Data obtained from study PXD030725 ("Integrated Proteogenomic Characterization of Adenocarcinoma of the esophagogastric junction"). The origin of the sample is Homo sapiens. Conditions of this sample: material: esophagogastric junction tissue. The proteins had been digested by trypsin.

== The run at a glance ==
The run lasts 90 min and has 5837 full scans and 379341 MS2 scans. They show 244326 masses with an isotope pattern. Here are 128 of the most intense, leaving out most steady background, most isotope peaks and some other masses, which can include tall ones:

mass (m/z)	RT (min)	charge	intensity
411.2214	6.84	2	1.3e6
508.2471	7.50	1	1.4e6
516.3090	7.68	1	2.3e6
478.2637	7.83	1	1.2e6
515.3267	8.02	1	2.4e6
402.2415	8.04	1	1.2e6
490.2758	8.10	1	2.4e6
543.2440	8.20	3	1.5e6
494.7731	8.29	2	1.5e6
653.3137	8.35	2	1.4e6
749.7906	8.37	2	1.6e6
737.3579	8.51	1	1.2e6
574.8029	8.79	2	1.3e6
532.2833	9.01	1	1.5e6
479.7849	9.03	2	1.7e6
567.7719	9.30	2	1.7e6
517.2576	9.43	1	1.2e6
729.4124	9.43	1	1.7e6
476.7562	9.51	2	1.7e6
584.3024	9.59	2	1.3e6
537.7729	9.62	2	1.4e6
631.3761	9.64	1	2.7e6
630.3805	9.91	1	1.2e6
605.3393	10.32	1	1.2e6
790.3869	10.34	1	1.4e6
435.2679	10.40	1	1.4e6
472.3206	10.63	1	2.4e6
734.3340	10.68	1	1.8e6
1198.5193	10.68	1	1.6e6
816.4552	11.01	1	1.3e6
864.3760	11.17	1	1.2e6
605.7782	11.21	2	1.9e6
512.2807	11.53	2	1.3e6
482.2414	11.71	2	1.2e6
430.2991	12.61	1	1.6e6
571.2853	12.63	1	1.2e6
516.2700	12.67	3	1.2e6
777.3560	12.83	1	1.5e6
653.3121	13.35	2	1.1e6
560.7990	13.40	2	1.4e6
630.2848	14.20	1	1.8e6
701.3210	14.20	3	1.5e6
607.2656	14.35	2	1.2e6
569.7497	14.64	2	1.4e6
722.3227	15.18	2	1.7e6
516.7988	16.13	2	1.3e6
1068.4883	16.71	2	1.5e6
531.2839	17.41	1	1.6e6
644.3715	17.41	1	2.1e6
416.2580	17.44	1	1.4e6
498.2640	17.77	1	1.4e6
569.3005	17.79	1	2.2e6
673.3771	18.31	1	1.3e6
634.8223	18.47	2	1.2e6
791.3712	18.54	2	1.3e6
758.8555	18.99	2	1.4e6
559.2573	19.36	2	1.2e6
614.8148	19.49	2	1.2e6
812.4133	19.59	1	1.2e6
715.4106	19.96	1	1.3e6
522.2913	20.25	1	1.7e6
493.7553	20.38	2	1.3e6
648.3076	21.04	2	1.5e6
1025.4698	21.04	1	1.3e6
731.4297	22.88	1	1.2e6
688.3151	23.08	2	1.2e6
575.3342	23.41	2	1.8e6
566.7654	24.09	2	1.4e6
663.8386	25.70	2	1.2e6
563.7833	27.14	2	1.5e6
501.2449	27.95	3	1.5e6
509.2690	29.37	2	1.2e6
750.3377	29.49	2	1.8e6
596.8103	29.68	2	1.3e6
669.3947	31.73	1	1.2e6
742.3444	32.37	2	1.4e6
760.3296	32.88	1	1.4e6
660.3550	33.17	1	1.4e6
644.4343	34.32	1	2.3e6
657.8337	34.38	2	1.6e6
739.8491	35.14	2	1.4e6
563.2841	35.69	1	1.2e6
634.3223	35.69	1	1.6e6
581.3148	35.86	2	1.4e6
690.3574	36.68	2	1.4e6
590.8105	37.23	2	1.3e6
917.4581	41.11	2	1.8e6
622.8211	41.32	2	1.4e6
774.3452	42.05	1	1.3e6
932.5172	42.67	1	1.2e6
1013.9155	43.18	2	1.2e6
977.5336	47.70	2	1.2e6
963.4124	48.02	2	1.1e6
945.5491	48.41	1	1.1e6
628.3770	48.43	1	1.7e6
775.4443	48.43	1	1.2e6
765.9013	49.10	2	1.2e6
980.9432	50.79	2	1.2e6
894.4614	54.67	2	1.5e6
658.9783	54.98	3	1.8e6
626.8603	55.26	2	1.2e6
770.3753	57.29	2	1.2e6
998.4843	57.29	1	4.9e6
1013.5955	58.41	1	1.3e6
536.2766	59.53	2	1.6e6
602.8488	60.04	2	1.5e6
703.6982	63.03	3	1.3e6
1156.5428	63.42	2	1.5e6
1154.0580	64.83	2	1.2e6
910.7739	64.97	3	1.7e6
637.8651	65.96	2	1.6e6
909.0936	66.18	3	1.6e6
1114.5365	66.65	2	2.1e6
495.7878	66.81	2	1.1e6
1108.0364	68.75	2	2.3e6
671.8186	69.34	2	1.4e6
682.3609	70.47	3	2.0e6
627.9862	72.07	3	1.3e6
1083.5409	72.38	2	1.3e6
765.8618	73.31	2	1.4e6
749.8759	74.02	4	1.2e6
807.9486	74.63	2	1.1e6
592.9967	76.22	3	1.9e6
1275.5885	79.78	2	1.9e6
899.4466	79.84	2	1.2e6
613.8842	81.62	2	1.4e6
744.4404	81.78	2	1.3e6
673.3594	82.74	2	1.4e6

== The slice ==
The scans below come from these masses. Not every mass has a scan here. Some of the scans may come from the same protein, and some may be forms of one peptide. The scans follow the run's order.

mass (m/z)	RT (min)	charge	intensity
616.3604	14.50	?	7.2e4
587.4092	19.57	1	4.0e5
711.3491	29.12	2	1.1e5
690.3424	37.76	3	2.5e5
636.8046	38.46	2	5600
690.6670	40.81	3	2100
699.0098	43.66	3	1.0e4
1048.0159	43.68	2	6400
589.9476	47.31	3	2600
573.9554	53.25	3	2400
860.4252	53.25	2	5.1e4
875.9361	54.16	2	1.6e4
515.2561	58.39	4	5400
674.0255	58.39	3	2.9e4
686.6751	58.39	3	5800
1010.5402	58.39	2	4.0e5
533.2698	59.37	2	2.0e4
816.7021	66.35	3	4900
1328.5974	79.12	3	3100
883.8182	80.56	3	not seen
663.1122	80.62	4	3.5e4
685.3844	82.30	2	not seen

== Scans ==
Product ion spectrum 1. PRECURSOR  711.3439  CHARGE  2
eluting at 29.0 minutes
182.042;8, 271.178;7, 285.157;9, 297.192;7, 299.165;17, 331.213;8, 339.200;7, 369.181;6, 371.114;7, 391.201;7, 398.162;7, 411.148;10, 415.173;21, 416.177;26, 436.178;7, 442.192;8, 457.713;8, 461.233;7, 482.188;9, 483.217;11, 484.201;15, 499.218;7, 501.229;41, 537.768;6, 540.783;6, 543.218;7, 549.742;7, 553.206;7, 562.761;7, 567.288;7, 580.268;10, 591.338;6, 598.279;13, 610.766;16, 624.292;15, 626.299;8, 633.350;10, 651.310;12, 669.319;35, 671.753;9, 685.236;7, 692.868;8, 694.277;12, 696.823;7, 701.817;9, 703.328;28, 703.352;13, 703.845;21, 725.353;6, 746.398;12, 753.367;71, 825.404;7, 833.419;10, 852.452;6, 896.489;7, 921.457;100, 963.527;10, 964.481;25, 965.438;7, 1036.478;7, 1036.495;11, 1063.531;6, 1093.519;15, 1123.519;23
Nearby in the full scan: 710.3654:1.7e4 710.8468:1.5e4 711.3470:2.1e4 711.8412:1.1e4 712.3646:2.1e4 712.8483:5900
Peptide call: LGQSDPAPLQHQM
Conf.: 99%
Competing matches: none in contention
Annotation: a3 271.178 | internal PLQ 339.200 | b4-NH3 369.181 | y3 415.173 | y8++ 461.233 | b5-H2O 483.217 | b5-NH3 484.201 | b5 501.229 | b6-H2O 580.268 | b6 598.279 | y11++ 626.299 | b7-H2O 651.310 | b7 669.319 | y6 753.367 | y8 921.457 | y9 1036.495 | y10 1123.519

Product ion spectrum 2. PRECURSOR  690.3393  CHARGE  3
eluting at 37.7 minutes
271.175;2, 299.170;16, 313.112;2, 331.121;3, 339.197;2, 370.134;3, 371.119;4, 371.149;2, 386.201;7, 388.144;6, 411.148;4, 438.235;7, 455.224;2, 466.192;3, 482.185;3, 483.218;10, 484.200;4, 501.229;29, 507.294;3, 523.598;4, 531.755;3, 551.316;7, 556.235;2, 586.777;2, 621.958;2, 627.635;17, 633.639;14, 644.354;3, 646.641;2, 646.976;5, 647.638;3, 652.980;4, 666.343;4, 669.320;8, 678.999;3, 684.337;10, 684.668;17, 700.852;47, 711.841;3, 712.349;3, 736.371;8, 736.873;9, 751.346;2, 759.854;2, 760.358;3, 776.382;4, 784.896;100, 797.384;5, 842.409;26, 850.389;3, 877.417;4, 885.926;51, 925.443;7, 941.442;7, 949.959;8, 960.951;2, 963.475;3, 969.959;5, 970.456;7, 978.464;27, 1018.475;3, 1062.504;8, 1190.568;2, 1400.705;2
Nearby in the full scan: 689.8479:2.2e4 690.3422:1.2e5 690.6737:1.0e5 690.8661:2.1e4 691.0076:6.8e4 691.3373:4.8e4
Against scan 1, the neutral mass is about 647.32 Da heavier. Recurring here: that scan's b5 and b7. Shifted by that mass, divided by the ion's charge: scan 1's y3 to 1062.504 (y8 here), y6 to 1400.705 (y11 here), y8++ to 784.896 (y13++ here), y11++ to 949.959 (y16++ here).
Peptide call: LGQSDPAPLQHQMDIYQK
Conf.: 99%
Competing matches: none in contention
Annotation: a3 271.175 | b3 299.170 | internal QSD-H2O 313.112 | internal QSD 331.121 | b4 386.201 | internal GQSD 388.144 | y3 438.235 | b5-H2O 483.218 | b5-NH3 484.200 | b5 501.229 | internal PAPLQ 507.294 | y8++ 531.755 | y4 551.316 | y9-H2O++ 586.777 | y16+++ 633.639 | internal PAPLQH 644.354 | y5 666.343 | b7 669.320 | parent-H2O+++ 684.337 | parent-NH3+++ 684.668 | y11++ 700.852 | y12++ 736.371 | y12++ isotope 736.873 | b14-NH3++ 751.346 | b14++ 759.854 | b14++ isotope 760.358 | y13-NH3++ 776.382 | y13++ 784.896 | y6 797.384 | y14++ 842.409 | y15-NH3++ 877.417 | y15++ 885.926 | y7 925.443 | y16-NH3++ 941.442 | y16++ 949.959 | y17-NH3++ 969.959 | y17-NH3++ isotope 970.456 | y17++ 978.464 | y8 1062.504 | y9 1190.568 | y11 1400.705

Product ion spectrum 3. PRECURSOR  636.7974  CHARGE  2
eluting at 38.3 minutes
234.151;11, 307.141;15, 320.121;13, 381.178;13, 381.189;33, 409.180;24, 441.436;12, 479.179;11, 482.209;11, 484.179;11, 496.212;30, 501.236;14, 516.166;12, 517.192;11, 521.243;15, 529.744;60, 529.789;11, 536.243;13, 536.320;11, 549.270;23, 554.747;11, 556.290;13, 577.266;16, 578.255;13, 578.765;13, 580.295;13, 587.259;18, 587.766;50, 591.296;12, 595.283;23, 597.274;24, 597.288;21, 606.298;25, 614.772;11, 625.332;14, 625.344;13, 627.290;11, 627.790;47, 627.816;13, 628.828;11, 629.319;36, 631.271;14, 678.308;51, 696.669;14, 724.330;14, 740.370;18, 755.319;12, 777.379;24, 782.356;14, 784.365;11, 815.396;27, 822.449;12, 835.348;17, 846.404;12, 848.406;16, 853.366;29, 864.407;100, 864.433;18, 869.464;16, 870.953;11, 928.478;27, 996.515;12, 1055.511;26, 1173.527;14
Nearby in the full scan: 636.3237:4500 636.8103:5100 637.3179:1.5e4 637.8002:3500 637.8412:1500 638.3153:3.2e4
Peptide call: VDGHSVEELC[Carbamidomethyl]K
Conf.: 99%
Competing matches: none in contention
Annotation: y2 307.141 | a4 381.189 | b4 409.180 | b5 496.212 | y8++ 501.236 | y9++ 529.744 | y4 549.270 | b6-H2O 577.266 | y10-H2O++ 578.255 | y10++ 587.259 | b6 595.283 | parent-H2O++ 627.790 | y5 678.308 | b7 724.330 | y6 777.379 | b8-H2O 835.348 | y7-H2O 846.404 | b8 853.366 | y7 864.407 | y10 1173.527

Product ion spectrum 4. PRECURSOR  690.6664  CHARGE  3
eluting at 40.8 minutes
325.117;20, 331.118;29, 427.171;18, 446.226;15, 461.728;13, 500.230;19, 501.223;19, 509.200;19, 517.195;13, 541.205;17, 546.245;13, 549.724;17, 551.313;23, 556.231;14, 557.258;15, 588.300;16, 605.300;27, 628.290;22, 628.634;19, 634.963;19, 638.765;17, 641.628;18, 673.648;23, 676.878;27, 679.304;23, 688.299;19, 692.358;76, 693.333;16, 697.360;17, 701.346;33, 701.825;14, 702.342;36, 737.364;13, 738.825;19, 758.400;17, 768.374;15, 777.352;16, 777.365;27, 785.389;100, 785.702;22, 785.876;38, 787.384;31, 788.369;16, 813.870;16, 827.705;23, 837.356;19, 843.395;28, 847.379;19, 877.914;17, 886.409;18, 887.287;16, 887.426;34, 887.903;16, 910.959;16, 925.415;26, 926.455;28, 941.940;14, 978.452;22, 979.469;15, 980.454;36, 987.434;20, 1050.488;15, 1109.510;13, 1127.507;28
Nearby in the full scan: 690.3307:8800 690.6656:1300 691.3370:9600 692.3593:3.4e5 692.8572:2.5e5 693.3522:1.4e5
Peptide call: unknown

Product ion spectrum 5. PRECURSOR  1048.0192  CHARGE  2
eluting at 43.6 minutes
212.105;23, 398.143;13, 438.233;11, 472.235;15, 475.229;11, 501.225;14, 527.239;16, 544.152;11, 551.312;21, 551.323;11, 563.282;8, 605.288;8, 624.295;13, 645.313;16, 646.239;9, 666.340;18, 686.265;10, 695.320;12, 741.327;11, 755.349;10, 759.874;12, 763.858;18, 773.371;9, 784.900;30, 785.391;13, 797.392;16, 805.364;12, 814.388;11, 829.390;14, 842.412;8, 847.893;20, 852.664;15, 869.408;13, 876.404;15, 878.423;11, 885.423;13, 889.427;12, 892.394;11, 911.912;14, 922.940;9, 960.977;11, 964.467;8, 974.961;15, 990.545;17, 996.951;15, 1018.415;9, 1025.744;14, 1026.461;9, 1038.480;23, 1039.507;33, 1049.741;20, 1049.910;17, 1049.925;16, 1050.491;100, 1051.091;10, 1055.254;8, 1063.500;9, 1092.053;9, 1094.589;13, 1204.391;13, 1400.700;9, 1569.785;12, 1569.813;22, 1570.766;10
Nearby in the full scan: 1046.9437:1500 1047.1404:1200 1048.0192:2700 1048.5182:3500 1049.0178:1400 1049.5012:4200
Compared with scan 2, the neutral mass is about 26.03 Da heavier. The peaks in common include scan 2's y3, y4, y5, y6, y11, y13++ and y14++.
Peptide call: [Delta:H(2)C(2)]-LGQSDPAPLQHQMDIYQK
Conf.: 85%
Competing matches: none in contention
Annotation: y3 438.233 | b5 527.239 | y4 551.323 | b6 624.295 | y5 666.340 | b14-H2O++ 763.858 | y13++ 784.900 | y6 797.392 | b15++ 829.390 | y14++ 842.412 | b17++ 974.961 | parent-NH3++ 1039.507 | y11 1400.700

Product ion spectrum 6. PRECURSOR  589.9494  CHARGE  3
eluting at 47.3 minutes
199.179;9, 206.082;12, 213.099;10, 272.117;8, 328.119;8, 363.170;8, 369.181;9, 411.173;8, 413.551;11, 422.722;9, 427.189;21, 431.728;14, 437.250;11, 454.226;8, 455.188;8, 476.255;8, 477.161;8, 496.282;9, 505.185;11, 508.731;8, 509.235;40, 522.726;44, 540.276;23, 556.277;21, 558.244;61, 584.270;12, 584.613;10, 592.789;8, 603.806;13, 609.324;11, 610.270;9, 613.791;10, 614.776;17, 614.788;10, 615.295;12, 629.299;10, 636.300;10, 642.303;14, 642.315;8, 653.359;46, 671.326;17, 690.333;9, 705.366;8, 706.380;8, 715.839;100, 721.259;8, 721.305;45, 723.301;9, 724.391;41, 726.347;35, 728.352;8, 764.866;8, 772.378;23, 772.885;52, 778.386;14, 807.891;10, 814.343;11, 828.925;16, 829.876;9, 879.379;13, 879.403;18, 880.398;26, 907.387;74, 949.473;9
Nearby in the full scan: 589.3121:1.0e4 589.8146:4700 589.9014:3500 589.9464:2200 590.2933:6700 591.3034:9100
Peptide call: RC[Carbamidomethyl]EAFGWHAIIVDGH
Conf.: 99%
Competing matches: none in contention
Annotation: y2 213.099 | y3 328.119 | y4 427.189 | b8++ 522.726 | y5 540.276 | b9++ 558.244 | parent-NH3+++ 584.270 | b10++ 614.788 | b10++ isotope 615.295 | y6 653.359 | b11++ 671.326 | y7-H2O 706.380 | b6 721.305 | y7 724.391 | y13++ 726.347 | b13++ 778.386 | b7 907.387

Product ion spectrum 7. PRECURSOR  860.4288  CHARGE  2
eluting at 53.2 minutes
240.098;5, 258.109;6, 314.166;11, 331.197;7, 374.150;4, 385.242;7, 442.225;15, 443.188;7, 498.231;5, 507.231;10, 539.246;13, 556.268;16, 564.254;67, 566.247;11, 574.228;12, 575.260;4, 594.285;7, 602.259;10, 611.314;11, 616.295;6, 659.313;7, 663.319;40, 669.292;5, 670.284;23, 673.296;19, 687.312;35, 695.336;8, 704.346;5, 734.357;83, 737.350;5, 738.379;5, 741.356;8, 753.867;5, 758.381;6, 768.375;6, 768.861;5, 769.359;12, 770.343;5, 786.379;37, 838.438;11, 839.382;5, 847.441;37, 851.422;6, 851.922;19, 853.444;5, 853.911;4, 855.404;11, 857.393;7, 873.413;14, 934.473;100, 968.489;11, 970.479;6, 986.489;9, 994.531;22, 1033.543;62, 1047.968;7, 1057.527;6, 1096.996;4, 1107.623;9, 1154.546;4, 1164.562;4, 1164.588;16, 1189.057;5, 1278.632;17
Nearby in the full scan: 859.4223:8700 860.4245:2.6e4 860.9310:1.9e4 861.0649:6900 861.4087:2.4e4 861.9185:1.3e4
Peptide call: IAEQNMVSIAVGC[Carbamidomethyl]ATR
Conf.: 99%
Competing matches: none in contention
Annotation: internal EQ-H2O 240.098 | internal EQ 258.109 | b3 314.166 | internal QNM 374.150 | b4 442.225 | internal AEQN 443.188 | y4 507.231 | b5-NH3 539.246 | b5 556.268 | y5 564.254 | a6 659.313 | y6 663.319 | b6-H2O 669.292 | b6-NH3 670.284 | b6 687.312 | y13-NH3++ 695.336 | y7 734.357 | a7 758.381 | y14++ 768.375 | b7-NH3 769.359 | b7 786.379 | y8 847.441 | parent-H2O++ 851.422 | parent-NH3++ 851.922 | b8-H2O 855.404 | b8 873.413 | y9 934.473 | b9-H2O 968.489 | b9 986.489 | y10 1033.543 | b10 1057.527 | y11 1164.588 | y12 1278.632

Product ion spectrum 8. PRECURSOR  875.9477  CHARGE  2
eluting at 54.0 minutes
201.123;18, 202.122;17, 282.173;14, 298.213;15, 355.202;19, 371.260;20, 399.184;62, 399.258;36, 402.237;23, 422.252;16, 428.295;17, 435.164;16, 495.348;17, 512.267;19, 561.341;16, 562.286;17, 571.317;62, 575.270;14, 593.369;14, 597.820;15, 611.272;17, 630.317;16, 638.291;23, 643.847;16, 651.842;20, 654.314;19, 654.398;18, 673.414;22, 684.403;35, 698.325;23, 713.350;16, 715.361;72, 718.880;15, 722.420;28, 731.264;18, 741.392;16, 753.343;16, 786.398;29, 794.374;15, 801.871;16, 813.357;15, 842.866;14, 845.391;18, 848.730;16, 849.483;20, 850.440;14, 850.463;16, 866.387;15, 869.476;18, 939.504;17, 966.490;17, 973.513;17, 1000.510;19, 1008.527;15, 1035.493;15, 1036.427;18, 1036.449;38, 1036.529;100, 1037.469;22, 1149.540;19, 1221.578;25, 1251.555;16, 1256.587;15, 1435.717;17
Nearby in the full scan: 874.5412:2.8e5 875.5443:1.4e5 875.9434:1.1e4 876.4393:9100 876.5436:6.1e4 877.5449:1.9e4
Peptide call: ILATPPQEDAPSVDIAN
Conf.: 80%
Competing matches: none in contention
Annotation: b3 298.213 | internal PSVD 399.184 | b4 399.258 | internal PSVDI 512.267 | b6 593.369 | y7-NH3 698.325 | y7 715.361 | y8 786.398 | b8 850.463 | a10 1008.527 | b10 1036.529

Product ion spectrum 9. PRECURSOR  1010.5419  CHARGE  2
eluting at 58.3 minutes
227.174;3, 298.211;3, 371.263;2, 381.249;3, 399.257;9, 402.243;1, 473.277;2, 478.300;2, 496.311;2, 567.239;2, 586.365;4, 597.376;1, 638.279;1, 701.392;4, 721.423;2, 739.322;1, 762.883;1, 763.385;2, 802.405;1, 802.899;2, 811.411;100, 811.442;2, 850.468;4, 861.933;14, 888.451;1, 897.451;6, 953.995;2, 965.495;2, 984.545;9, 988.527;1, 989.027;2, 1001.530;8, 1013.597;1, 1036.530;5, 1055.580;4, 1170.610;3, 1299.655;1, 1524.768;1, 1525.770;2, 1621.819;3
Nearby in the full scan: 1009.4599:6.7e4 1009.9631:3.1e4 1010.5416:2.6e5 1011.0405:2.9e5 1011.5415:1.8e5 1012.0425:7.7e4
Peptide call: ILATPPQEDAPSVDIANIR
Conf.: 99%
Competing matches: none in contention
Annotation: b2 227.174 | b3 298.211 | a4 371.263 | b4-H2O 381.249 | b4 399.257 | y3 402.243 | y4 473.277 | b5-H2O 478.300 | b5 496.311 | internal PPQED 567.239 | y5 586.365 | internal PPQEDA 638.279 | y6 701.392 | b7 721.423 | y14++ 762.883 | y14++ isotope 763.385 | y15-H2O++ 802.405 | y15-NH3++ 802.899 | y15++ 811.411 | b8 850.468 | y16++ 861.933 | y17-H2O++ 888.451 | y17++ 897.451 | y18++ 953.995 | b9 965.495 | y9 984.545 | parent-H2O++ 1001.530 | b10 1036.530 | y10 1055.580 | y11 1170.610 | y12 1299.655 | y14 1524.768 | y14 isotope 1525.770 | y15 1621.819

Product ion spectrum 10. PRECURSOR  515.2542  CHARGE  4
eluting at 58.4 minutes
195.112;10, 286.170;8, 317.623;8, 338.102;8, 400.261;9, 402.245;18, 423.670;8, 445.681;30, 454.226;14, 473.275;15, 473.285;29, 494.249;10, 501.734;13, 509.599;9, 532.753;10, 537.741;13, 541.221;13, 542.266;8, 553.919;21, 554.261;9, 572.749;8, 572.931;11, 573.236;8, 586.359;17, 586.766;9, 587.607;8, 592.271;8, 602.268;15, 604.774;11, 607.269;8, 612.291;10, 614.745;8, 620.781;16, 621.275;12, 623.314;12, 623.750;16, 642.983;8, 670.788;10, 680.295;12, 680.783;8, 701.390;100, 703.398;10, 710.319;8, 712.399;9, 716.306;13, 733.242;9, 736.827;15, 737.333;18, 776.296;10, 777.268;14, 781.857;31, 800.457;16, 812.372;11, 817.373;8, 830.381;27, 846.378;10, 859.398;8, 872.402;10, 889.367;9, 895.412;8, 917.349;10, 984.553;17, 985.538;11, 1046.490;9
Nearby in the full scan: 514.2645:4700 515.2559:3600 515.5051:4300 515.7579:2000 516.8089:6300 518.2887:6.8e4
Relative to scan 9, the neutral mass is about 37.92 Da heavier. The peaks in common include scan 9's y3, y4, y5, y6 and y9. Moved by the same mass, divided by the ion's charge: that scan's y14++ to 781.857, y15++ to 830.381.
Peptide call: ILATPPQEDAPSVDIANIR, carrying a calcium ion in place of two protons (+37.947 Da) at an undetermined site
Conf.: 90%
Competing matches: none in contention
Annotation: y3 402.245 | y4 473.285 | y5 586.359 | y11++ 604.774 | y6 701.390 | b7-H2O 703.398 | y14++ 781.857 | y7 800.457 | y15++ 830.381 | y16-NH3++ 872.402 | y9 984.553

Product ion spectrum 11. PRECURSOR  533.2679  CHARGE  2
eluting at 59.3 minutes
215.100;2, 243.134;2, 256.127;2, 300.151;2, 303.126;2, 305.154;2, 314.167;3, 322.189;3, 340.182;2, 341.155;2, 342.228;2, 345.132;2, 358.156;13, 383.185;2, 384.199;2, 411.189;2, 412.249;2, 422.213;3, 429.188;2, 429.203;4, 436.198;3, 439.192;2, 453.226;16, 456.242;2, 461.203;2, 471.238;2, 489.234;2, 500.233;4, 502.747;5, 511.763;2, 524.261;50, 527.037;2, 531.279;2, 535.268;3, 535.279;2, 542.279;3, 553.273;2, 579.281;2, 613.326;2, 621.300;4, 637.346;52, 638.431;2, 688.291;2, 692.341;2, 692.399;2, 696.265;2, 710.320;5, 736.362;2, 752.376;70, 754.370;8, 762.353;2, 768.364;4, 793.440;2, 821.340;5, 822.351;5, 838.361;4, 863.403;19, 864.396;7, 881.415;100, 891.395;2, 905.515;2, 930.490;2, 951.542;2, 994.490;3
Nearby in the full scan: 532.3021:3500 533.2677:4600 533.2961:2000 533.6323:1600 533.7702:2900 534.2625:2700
Peptide call: ALEDLAMFR
Conf.: 90%
Competing matches: ALEDIAMFR (prob. 5%)
Annotation, taking the likeliest candidate: internal LE 243.134 | b3 314.167 | y2 322.189 | internal LED 358.156 | b4-H2O 411.189 | b4 429.203 | y3-NH3 436.198 | y3 453.226 | y8-NH3++ 489.234 | y4 524.261 | b5 542.279 | b6 613.326 | y5 637.346 | y6 752.376 | y7-H2O 863.403 | y7-NH3 864.396 | y7 881.415 | y8 994.490

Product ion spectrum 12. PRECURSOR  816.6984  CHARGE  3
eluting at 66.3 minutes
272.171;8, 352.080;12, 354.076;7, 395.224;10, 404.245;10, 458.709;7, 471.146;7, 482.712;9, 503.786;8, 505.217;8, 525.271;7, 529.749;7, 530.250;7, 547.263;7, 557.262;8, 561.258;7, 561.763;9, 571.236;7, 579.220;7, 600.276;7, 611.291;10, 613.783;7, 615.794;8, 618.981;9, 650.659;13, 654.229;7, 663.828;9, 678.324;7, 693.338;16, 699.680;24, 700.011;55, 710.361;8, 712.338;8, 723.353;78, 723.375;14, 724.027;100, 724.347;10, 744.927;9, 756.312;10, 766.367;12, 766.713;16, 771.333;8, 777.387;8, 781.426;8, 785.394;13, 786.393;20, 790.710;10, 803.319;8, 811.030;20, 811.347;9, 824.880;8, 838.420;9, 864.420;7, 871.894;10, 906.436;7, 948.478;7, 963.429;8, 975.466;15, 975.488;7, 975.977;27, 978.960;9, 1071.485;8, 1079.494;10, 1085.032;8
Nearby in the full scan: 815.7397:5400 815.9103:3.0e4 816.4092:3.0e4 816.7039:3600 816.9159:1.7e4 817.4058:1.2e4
Peptide call: C[Trioxidation]EAFGWHAIIVDGHSVEELC[Carbamidomethyl]K
Conf.: 40%
Competing matches: none in contention
Annotation: b3 352.080 | y9++ 529.749 | y9++ isotope 530.250 | y5 678.324 | y12++ 693.338 | y18+++ 699.680 | y18+++ isotope 700.011 | y6 777.387 | y14++ 785.394 | parent-NH3+++ 811.030 | y7 864.420 | y17++ 975.488 | b19++ 1071.485

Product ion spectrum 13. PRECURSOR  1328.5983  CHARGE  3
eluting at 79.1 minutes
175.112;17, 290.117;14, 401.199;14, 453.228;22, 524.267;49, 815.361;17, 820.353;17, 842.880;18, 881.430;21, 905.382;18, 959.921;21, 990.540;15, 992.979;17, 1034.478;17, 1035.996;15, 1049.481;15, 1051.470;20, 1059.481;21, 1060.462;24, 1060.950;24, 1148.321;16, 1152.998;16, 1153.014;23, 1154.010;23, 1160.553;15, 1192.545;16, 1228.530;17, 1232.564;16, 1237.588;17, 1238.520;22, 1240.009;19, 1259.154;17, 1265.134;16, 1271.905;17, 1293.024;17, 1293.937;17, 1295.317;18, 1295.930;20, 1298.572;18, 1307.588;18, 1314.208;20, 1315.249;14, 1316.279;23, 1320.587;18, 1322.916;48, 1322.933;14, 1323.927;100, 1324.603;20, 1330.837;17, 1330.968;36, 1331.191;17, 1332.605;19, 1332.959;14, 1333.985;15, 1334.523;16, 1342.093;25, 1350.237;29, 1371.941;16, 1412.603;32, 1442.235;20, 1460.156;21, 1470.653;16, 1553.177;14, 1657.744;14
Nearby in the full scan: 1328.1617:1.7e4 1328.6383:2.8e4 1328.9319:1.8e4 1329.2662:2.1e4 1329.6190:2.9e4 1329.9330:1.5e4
Against scan 11, this peptide measures about 2918.25 Da heavier. Shared peaks include that scan's y3, y4 and y7.
Peptide call: M[Oxidation]AAISESNINLC[Carbamidomethyl]GSHC[Carbamidomethyl]GVSIGEDGPSQMALEDLAMFR
Conf.: 90%
Competing matches: none in contention
Annotation: b3 290.117 | y3 453.228 | y4 524.267 | b8 820.353 | y7 881.430 | b20++ 1059.481 | b11 1160.553 | b24++ 1238.520 | y11-NH3 1307.588 | b12 1320.587 | parent-NH3+++ 1322.916 | y25++ 1332.605 | y26++ 1412.603 | y27-H2O++ 1460.156

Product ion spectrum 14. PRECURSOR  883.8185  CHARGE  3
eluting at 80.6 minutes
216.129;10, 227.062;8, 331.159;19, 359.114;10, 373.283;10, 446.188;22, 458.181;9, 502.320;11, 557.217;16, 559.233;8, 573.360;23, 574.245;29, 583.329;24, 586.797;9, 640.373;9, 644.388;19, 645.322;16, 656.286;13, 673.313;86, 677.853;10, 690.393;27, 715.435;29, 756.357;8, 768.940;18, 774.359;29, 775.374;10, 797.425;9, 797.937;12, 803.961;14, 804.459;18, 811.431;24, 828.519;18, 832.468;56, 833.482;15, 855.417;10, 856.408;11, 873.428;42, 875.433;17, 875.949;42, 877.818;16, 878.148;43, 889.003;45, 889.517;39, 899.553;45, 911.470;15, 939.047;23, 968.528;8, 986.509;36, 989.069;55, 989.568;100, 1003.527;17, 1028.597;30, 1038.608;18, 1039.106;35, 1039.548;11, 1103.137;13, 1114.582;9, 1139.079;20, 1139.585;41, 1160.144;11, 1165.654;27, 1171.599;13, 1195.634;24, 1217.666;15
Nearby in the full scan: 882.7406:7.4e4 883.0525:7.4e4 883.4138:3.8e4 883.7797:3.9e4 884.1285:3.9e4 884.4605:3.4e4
Peptide call: SKDDQVTVIGAGVTLHEALAAAELLK
Conf.: 99%
Competing matches: none in contention
Annotation: b3 331.159 | y3 373.283 | b4 446.188 | y4 502.320 | b5-NH3 557.217 | y5 573.360 | b5 574.245 | y11++ 583.329 | y6 644.388 | a6 645.322 | b6-NH3 656.286 | b6 673.313 | b14-NH3++ 677.853 | y13++ 690.393 | y7 715.435 | b7-H2O 756.357 | b7 774.359 | y16++ 803.961 | y16++ isotope 804.459 | b16++ 811.431 | y8 828.519 | y17++ 832.468 | b8-H2O 855.417 | b8-NH3 856.408 | b8 873.428 | b17++ 875.949 | parent-H2O+++ 877.818 | parent-NH3+++ 878.148 | y18++ 889.003 | y9 899.553 | b18++ 911.470 | b9 986.509 | y20++ 989.069 | y20++ isotope 989.568 | b20++ 1003.527 | y10 1028.597 | y21++ 1038.608 | y21++ isotope 1039.106 | b11 1114.582 | b23++ 1139.079 | b23++ isotope 1139.585 | y23++ 1160.144 | y11 1165.654 | b12 1171.599 | b24++ 1195.634 | y24++ 1217.666

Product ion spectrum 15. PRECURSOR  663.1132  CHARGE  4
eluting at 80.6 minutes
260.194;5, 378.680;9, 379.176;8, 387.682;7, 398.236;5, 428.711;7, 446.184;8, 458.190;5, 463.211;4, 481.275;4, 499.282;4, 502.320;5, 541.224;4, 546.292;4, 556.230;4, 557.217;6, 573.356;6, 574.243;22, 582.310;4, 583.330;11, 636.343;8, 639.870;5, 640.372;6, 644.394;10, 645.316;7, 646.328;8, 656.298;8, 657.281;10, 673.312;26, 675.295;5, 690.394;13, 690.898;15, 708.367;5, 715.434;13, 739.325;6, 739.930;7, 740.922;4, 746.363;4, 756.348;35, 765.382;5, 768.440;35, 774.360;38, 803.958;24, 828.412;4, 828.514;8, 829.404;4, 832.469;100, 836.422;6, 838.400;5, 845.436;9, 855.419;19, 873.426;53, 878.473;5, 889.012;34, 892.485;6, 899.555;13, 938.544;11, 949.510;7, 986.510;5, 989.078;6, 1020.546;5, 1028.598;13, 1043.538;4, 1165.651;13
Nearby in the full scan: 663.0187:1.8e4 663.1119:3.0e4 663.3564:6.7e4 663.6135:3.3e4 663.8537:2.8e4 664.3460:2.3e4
The same neutral mass as scan 14, at another charge and at about the same time. The peaks in common include scan 14's y9, y10, y11, y11++, y13++, y16++, y17++ and y18++.
Peptide call: SKDDQVTVIGAGVTLHEALAAAELLK
Conf.: 99%
Competing matches: none in contention
Annotation: y2 260.194 | b7-H2O++ 378.680 | b7++ 387.682 | b4 446.184 | y4 502.320 | b5-H2O 556.230 | b5-NH3 557.217 | y5 573.356 | b5 574.243 | y11++ 583.330 | y12++ 639.870 | y12++ isotope 640.372 | y6 644.394 | a6 645.316 | b6 673.312 | y13++ 690.394 | y13++ isotope 690.898 | y7 715.434 | y14++ 739.930 | a7 746.363 | b7-H2O 756.348 | y15++ 768.440 | b7 774.360 | y16++ 803.958 | y8 828.514 | y17++ 832.469 | a8 845.436 | b8-H2O 855.419 | b8 873.426 | y18++ 889.012 | y9 899.555 | y19++ 938.544 | b9 986.510 | y10 1028.598 | b10 1043.538 | y11 1165.651

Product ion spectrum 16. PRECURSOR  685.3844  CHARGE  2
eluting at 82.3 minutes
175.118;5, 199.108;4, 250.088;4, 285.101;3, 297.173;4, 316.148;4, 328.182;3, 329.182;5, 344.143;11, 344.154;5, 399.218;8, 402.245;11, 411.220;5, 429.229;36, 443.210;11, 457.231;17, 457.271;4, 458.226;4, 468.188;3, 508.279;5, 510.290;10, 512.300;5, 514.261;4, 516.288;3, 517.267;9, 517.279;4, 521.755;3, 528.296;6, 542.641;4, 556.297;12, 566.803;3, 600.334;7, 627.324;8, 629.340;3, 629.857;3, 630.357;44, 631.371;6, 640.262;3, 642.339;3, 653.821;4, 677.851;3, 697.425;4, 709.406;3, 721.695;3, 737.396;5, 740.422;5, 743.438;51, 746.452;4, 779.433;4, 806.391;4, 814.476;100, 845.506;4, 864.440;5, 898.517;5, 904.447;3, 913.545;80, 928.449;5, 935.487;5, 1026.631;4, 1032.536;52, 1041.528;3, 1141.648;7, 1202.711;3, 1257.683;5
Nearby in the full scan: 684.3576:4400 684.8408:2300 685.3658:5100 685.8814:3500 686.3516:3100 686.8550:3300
Peptide call: LDN[Deamidated]LVAILDINR
Conf.: 99%
Competing matches: none in contention
Annotation: y1 175.118 | a3 316.148 | b3 344.143 | y3 402.245 | internal DN[Deamidated]LV 443.210 | b4 457.231 | y8++ 457.271 | y4 517.267 | b5 556.297 | b6 627.324 | y5 630.357 | b7 740.422 | y6 743.438 | y7 814.476 | y8 913.545 | y9 1026.631 | y10 1141.648

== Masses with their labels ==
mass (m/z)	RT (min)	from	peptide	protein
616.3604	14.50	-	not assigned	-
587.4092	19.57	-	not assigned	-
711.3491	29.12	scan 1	LGQSDPAPLQHQM	TKT
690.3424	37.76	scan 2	LGQSDPAPLQHQMDIYQK	TKT
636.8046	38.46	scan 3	VDGHSVEELC[Carbamidomethyl]K	TKT
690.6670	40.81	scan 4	not assigned	-
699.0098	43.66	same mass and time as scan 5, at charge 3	[Delta:H(2)C(2)]-LGQSDPAPLQHQMDIYQK	TKT
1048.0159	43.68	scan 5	[Delta:H(2)C(2)]-LGQSDPAPLQHQMDIYQK	TKT
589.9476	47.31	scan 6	RC[Carbamidomethyl]EAFGWHAIIVDGH	TKT
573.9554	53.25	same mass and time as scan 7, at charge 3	IAEQNMVSIAVGC[Carbamidomethyl]ATR	TKT
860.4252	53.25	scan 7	IAEQNMVSIAVGC[Carbamidomethyl]ATR	TKT
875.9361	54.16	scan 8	ILATPPQEDAPSVDIAN (uncertain)	TKT, if the peptide is right
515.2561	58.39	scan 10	ILATPPQEDAPSVDIANIR with a calcium ion in place of two protons (+37.947 Da) (unlocalised)	TKT
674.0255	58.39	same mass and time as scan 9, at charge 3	ILATPPQEDAPSVDIANIR	TKT
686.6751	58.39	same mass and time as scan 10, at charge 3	ILATPPQEDAPSVDIANIR plus a calcium ion in place of two protons (+37.947 Da), site not determined	TKT
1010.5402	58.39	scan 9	ILATPPQEDAPSVDIANIR	TKT
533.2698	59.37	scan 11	ALEDLAMFR	TKT (or a close relative)
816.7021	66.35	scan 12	C[Trioxidation]EAFGWHAIIVDGHSVEELC[Carbamidomethyl]K (only a guess)	TKT, if the peptide is right
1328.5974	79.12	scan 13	M[Oxidation]AAISESNINLC[Carbamidomethyl]GSHC[Carbamidomethyl]GVSIGEDGPSQMALEDLAMFR	TKT
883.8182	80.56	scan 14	SKDDQVTVIGAGVTLHEALAAAELLK	TKT
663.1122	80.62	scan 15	SKDDQVTVIGAGVTLHEALAAAELLK	TKT
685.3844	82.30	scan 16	LDN[Deamidated]LVAILDINR	TKT

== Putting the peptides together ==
- Scans 1, 2, 3, 5, 6, 7, 9, 10, 11, 13, 14, 15 and 16: 10 peptides of Transketolase (TKT, P29401). These scans cover residues 175-226, 284-302, 364-379, 402-438 and 498-523 of its 623 residues. 1 of the peptides could also come from a close relative. Scans 8 and 12 may belong here too.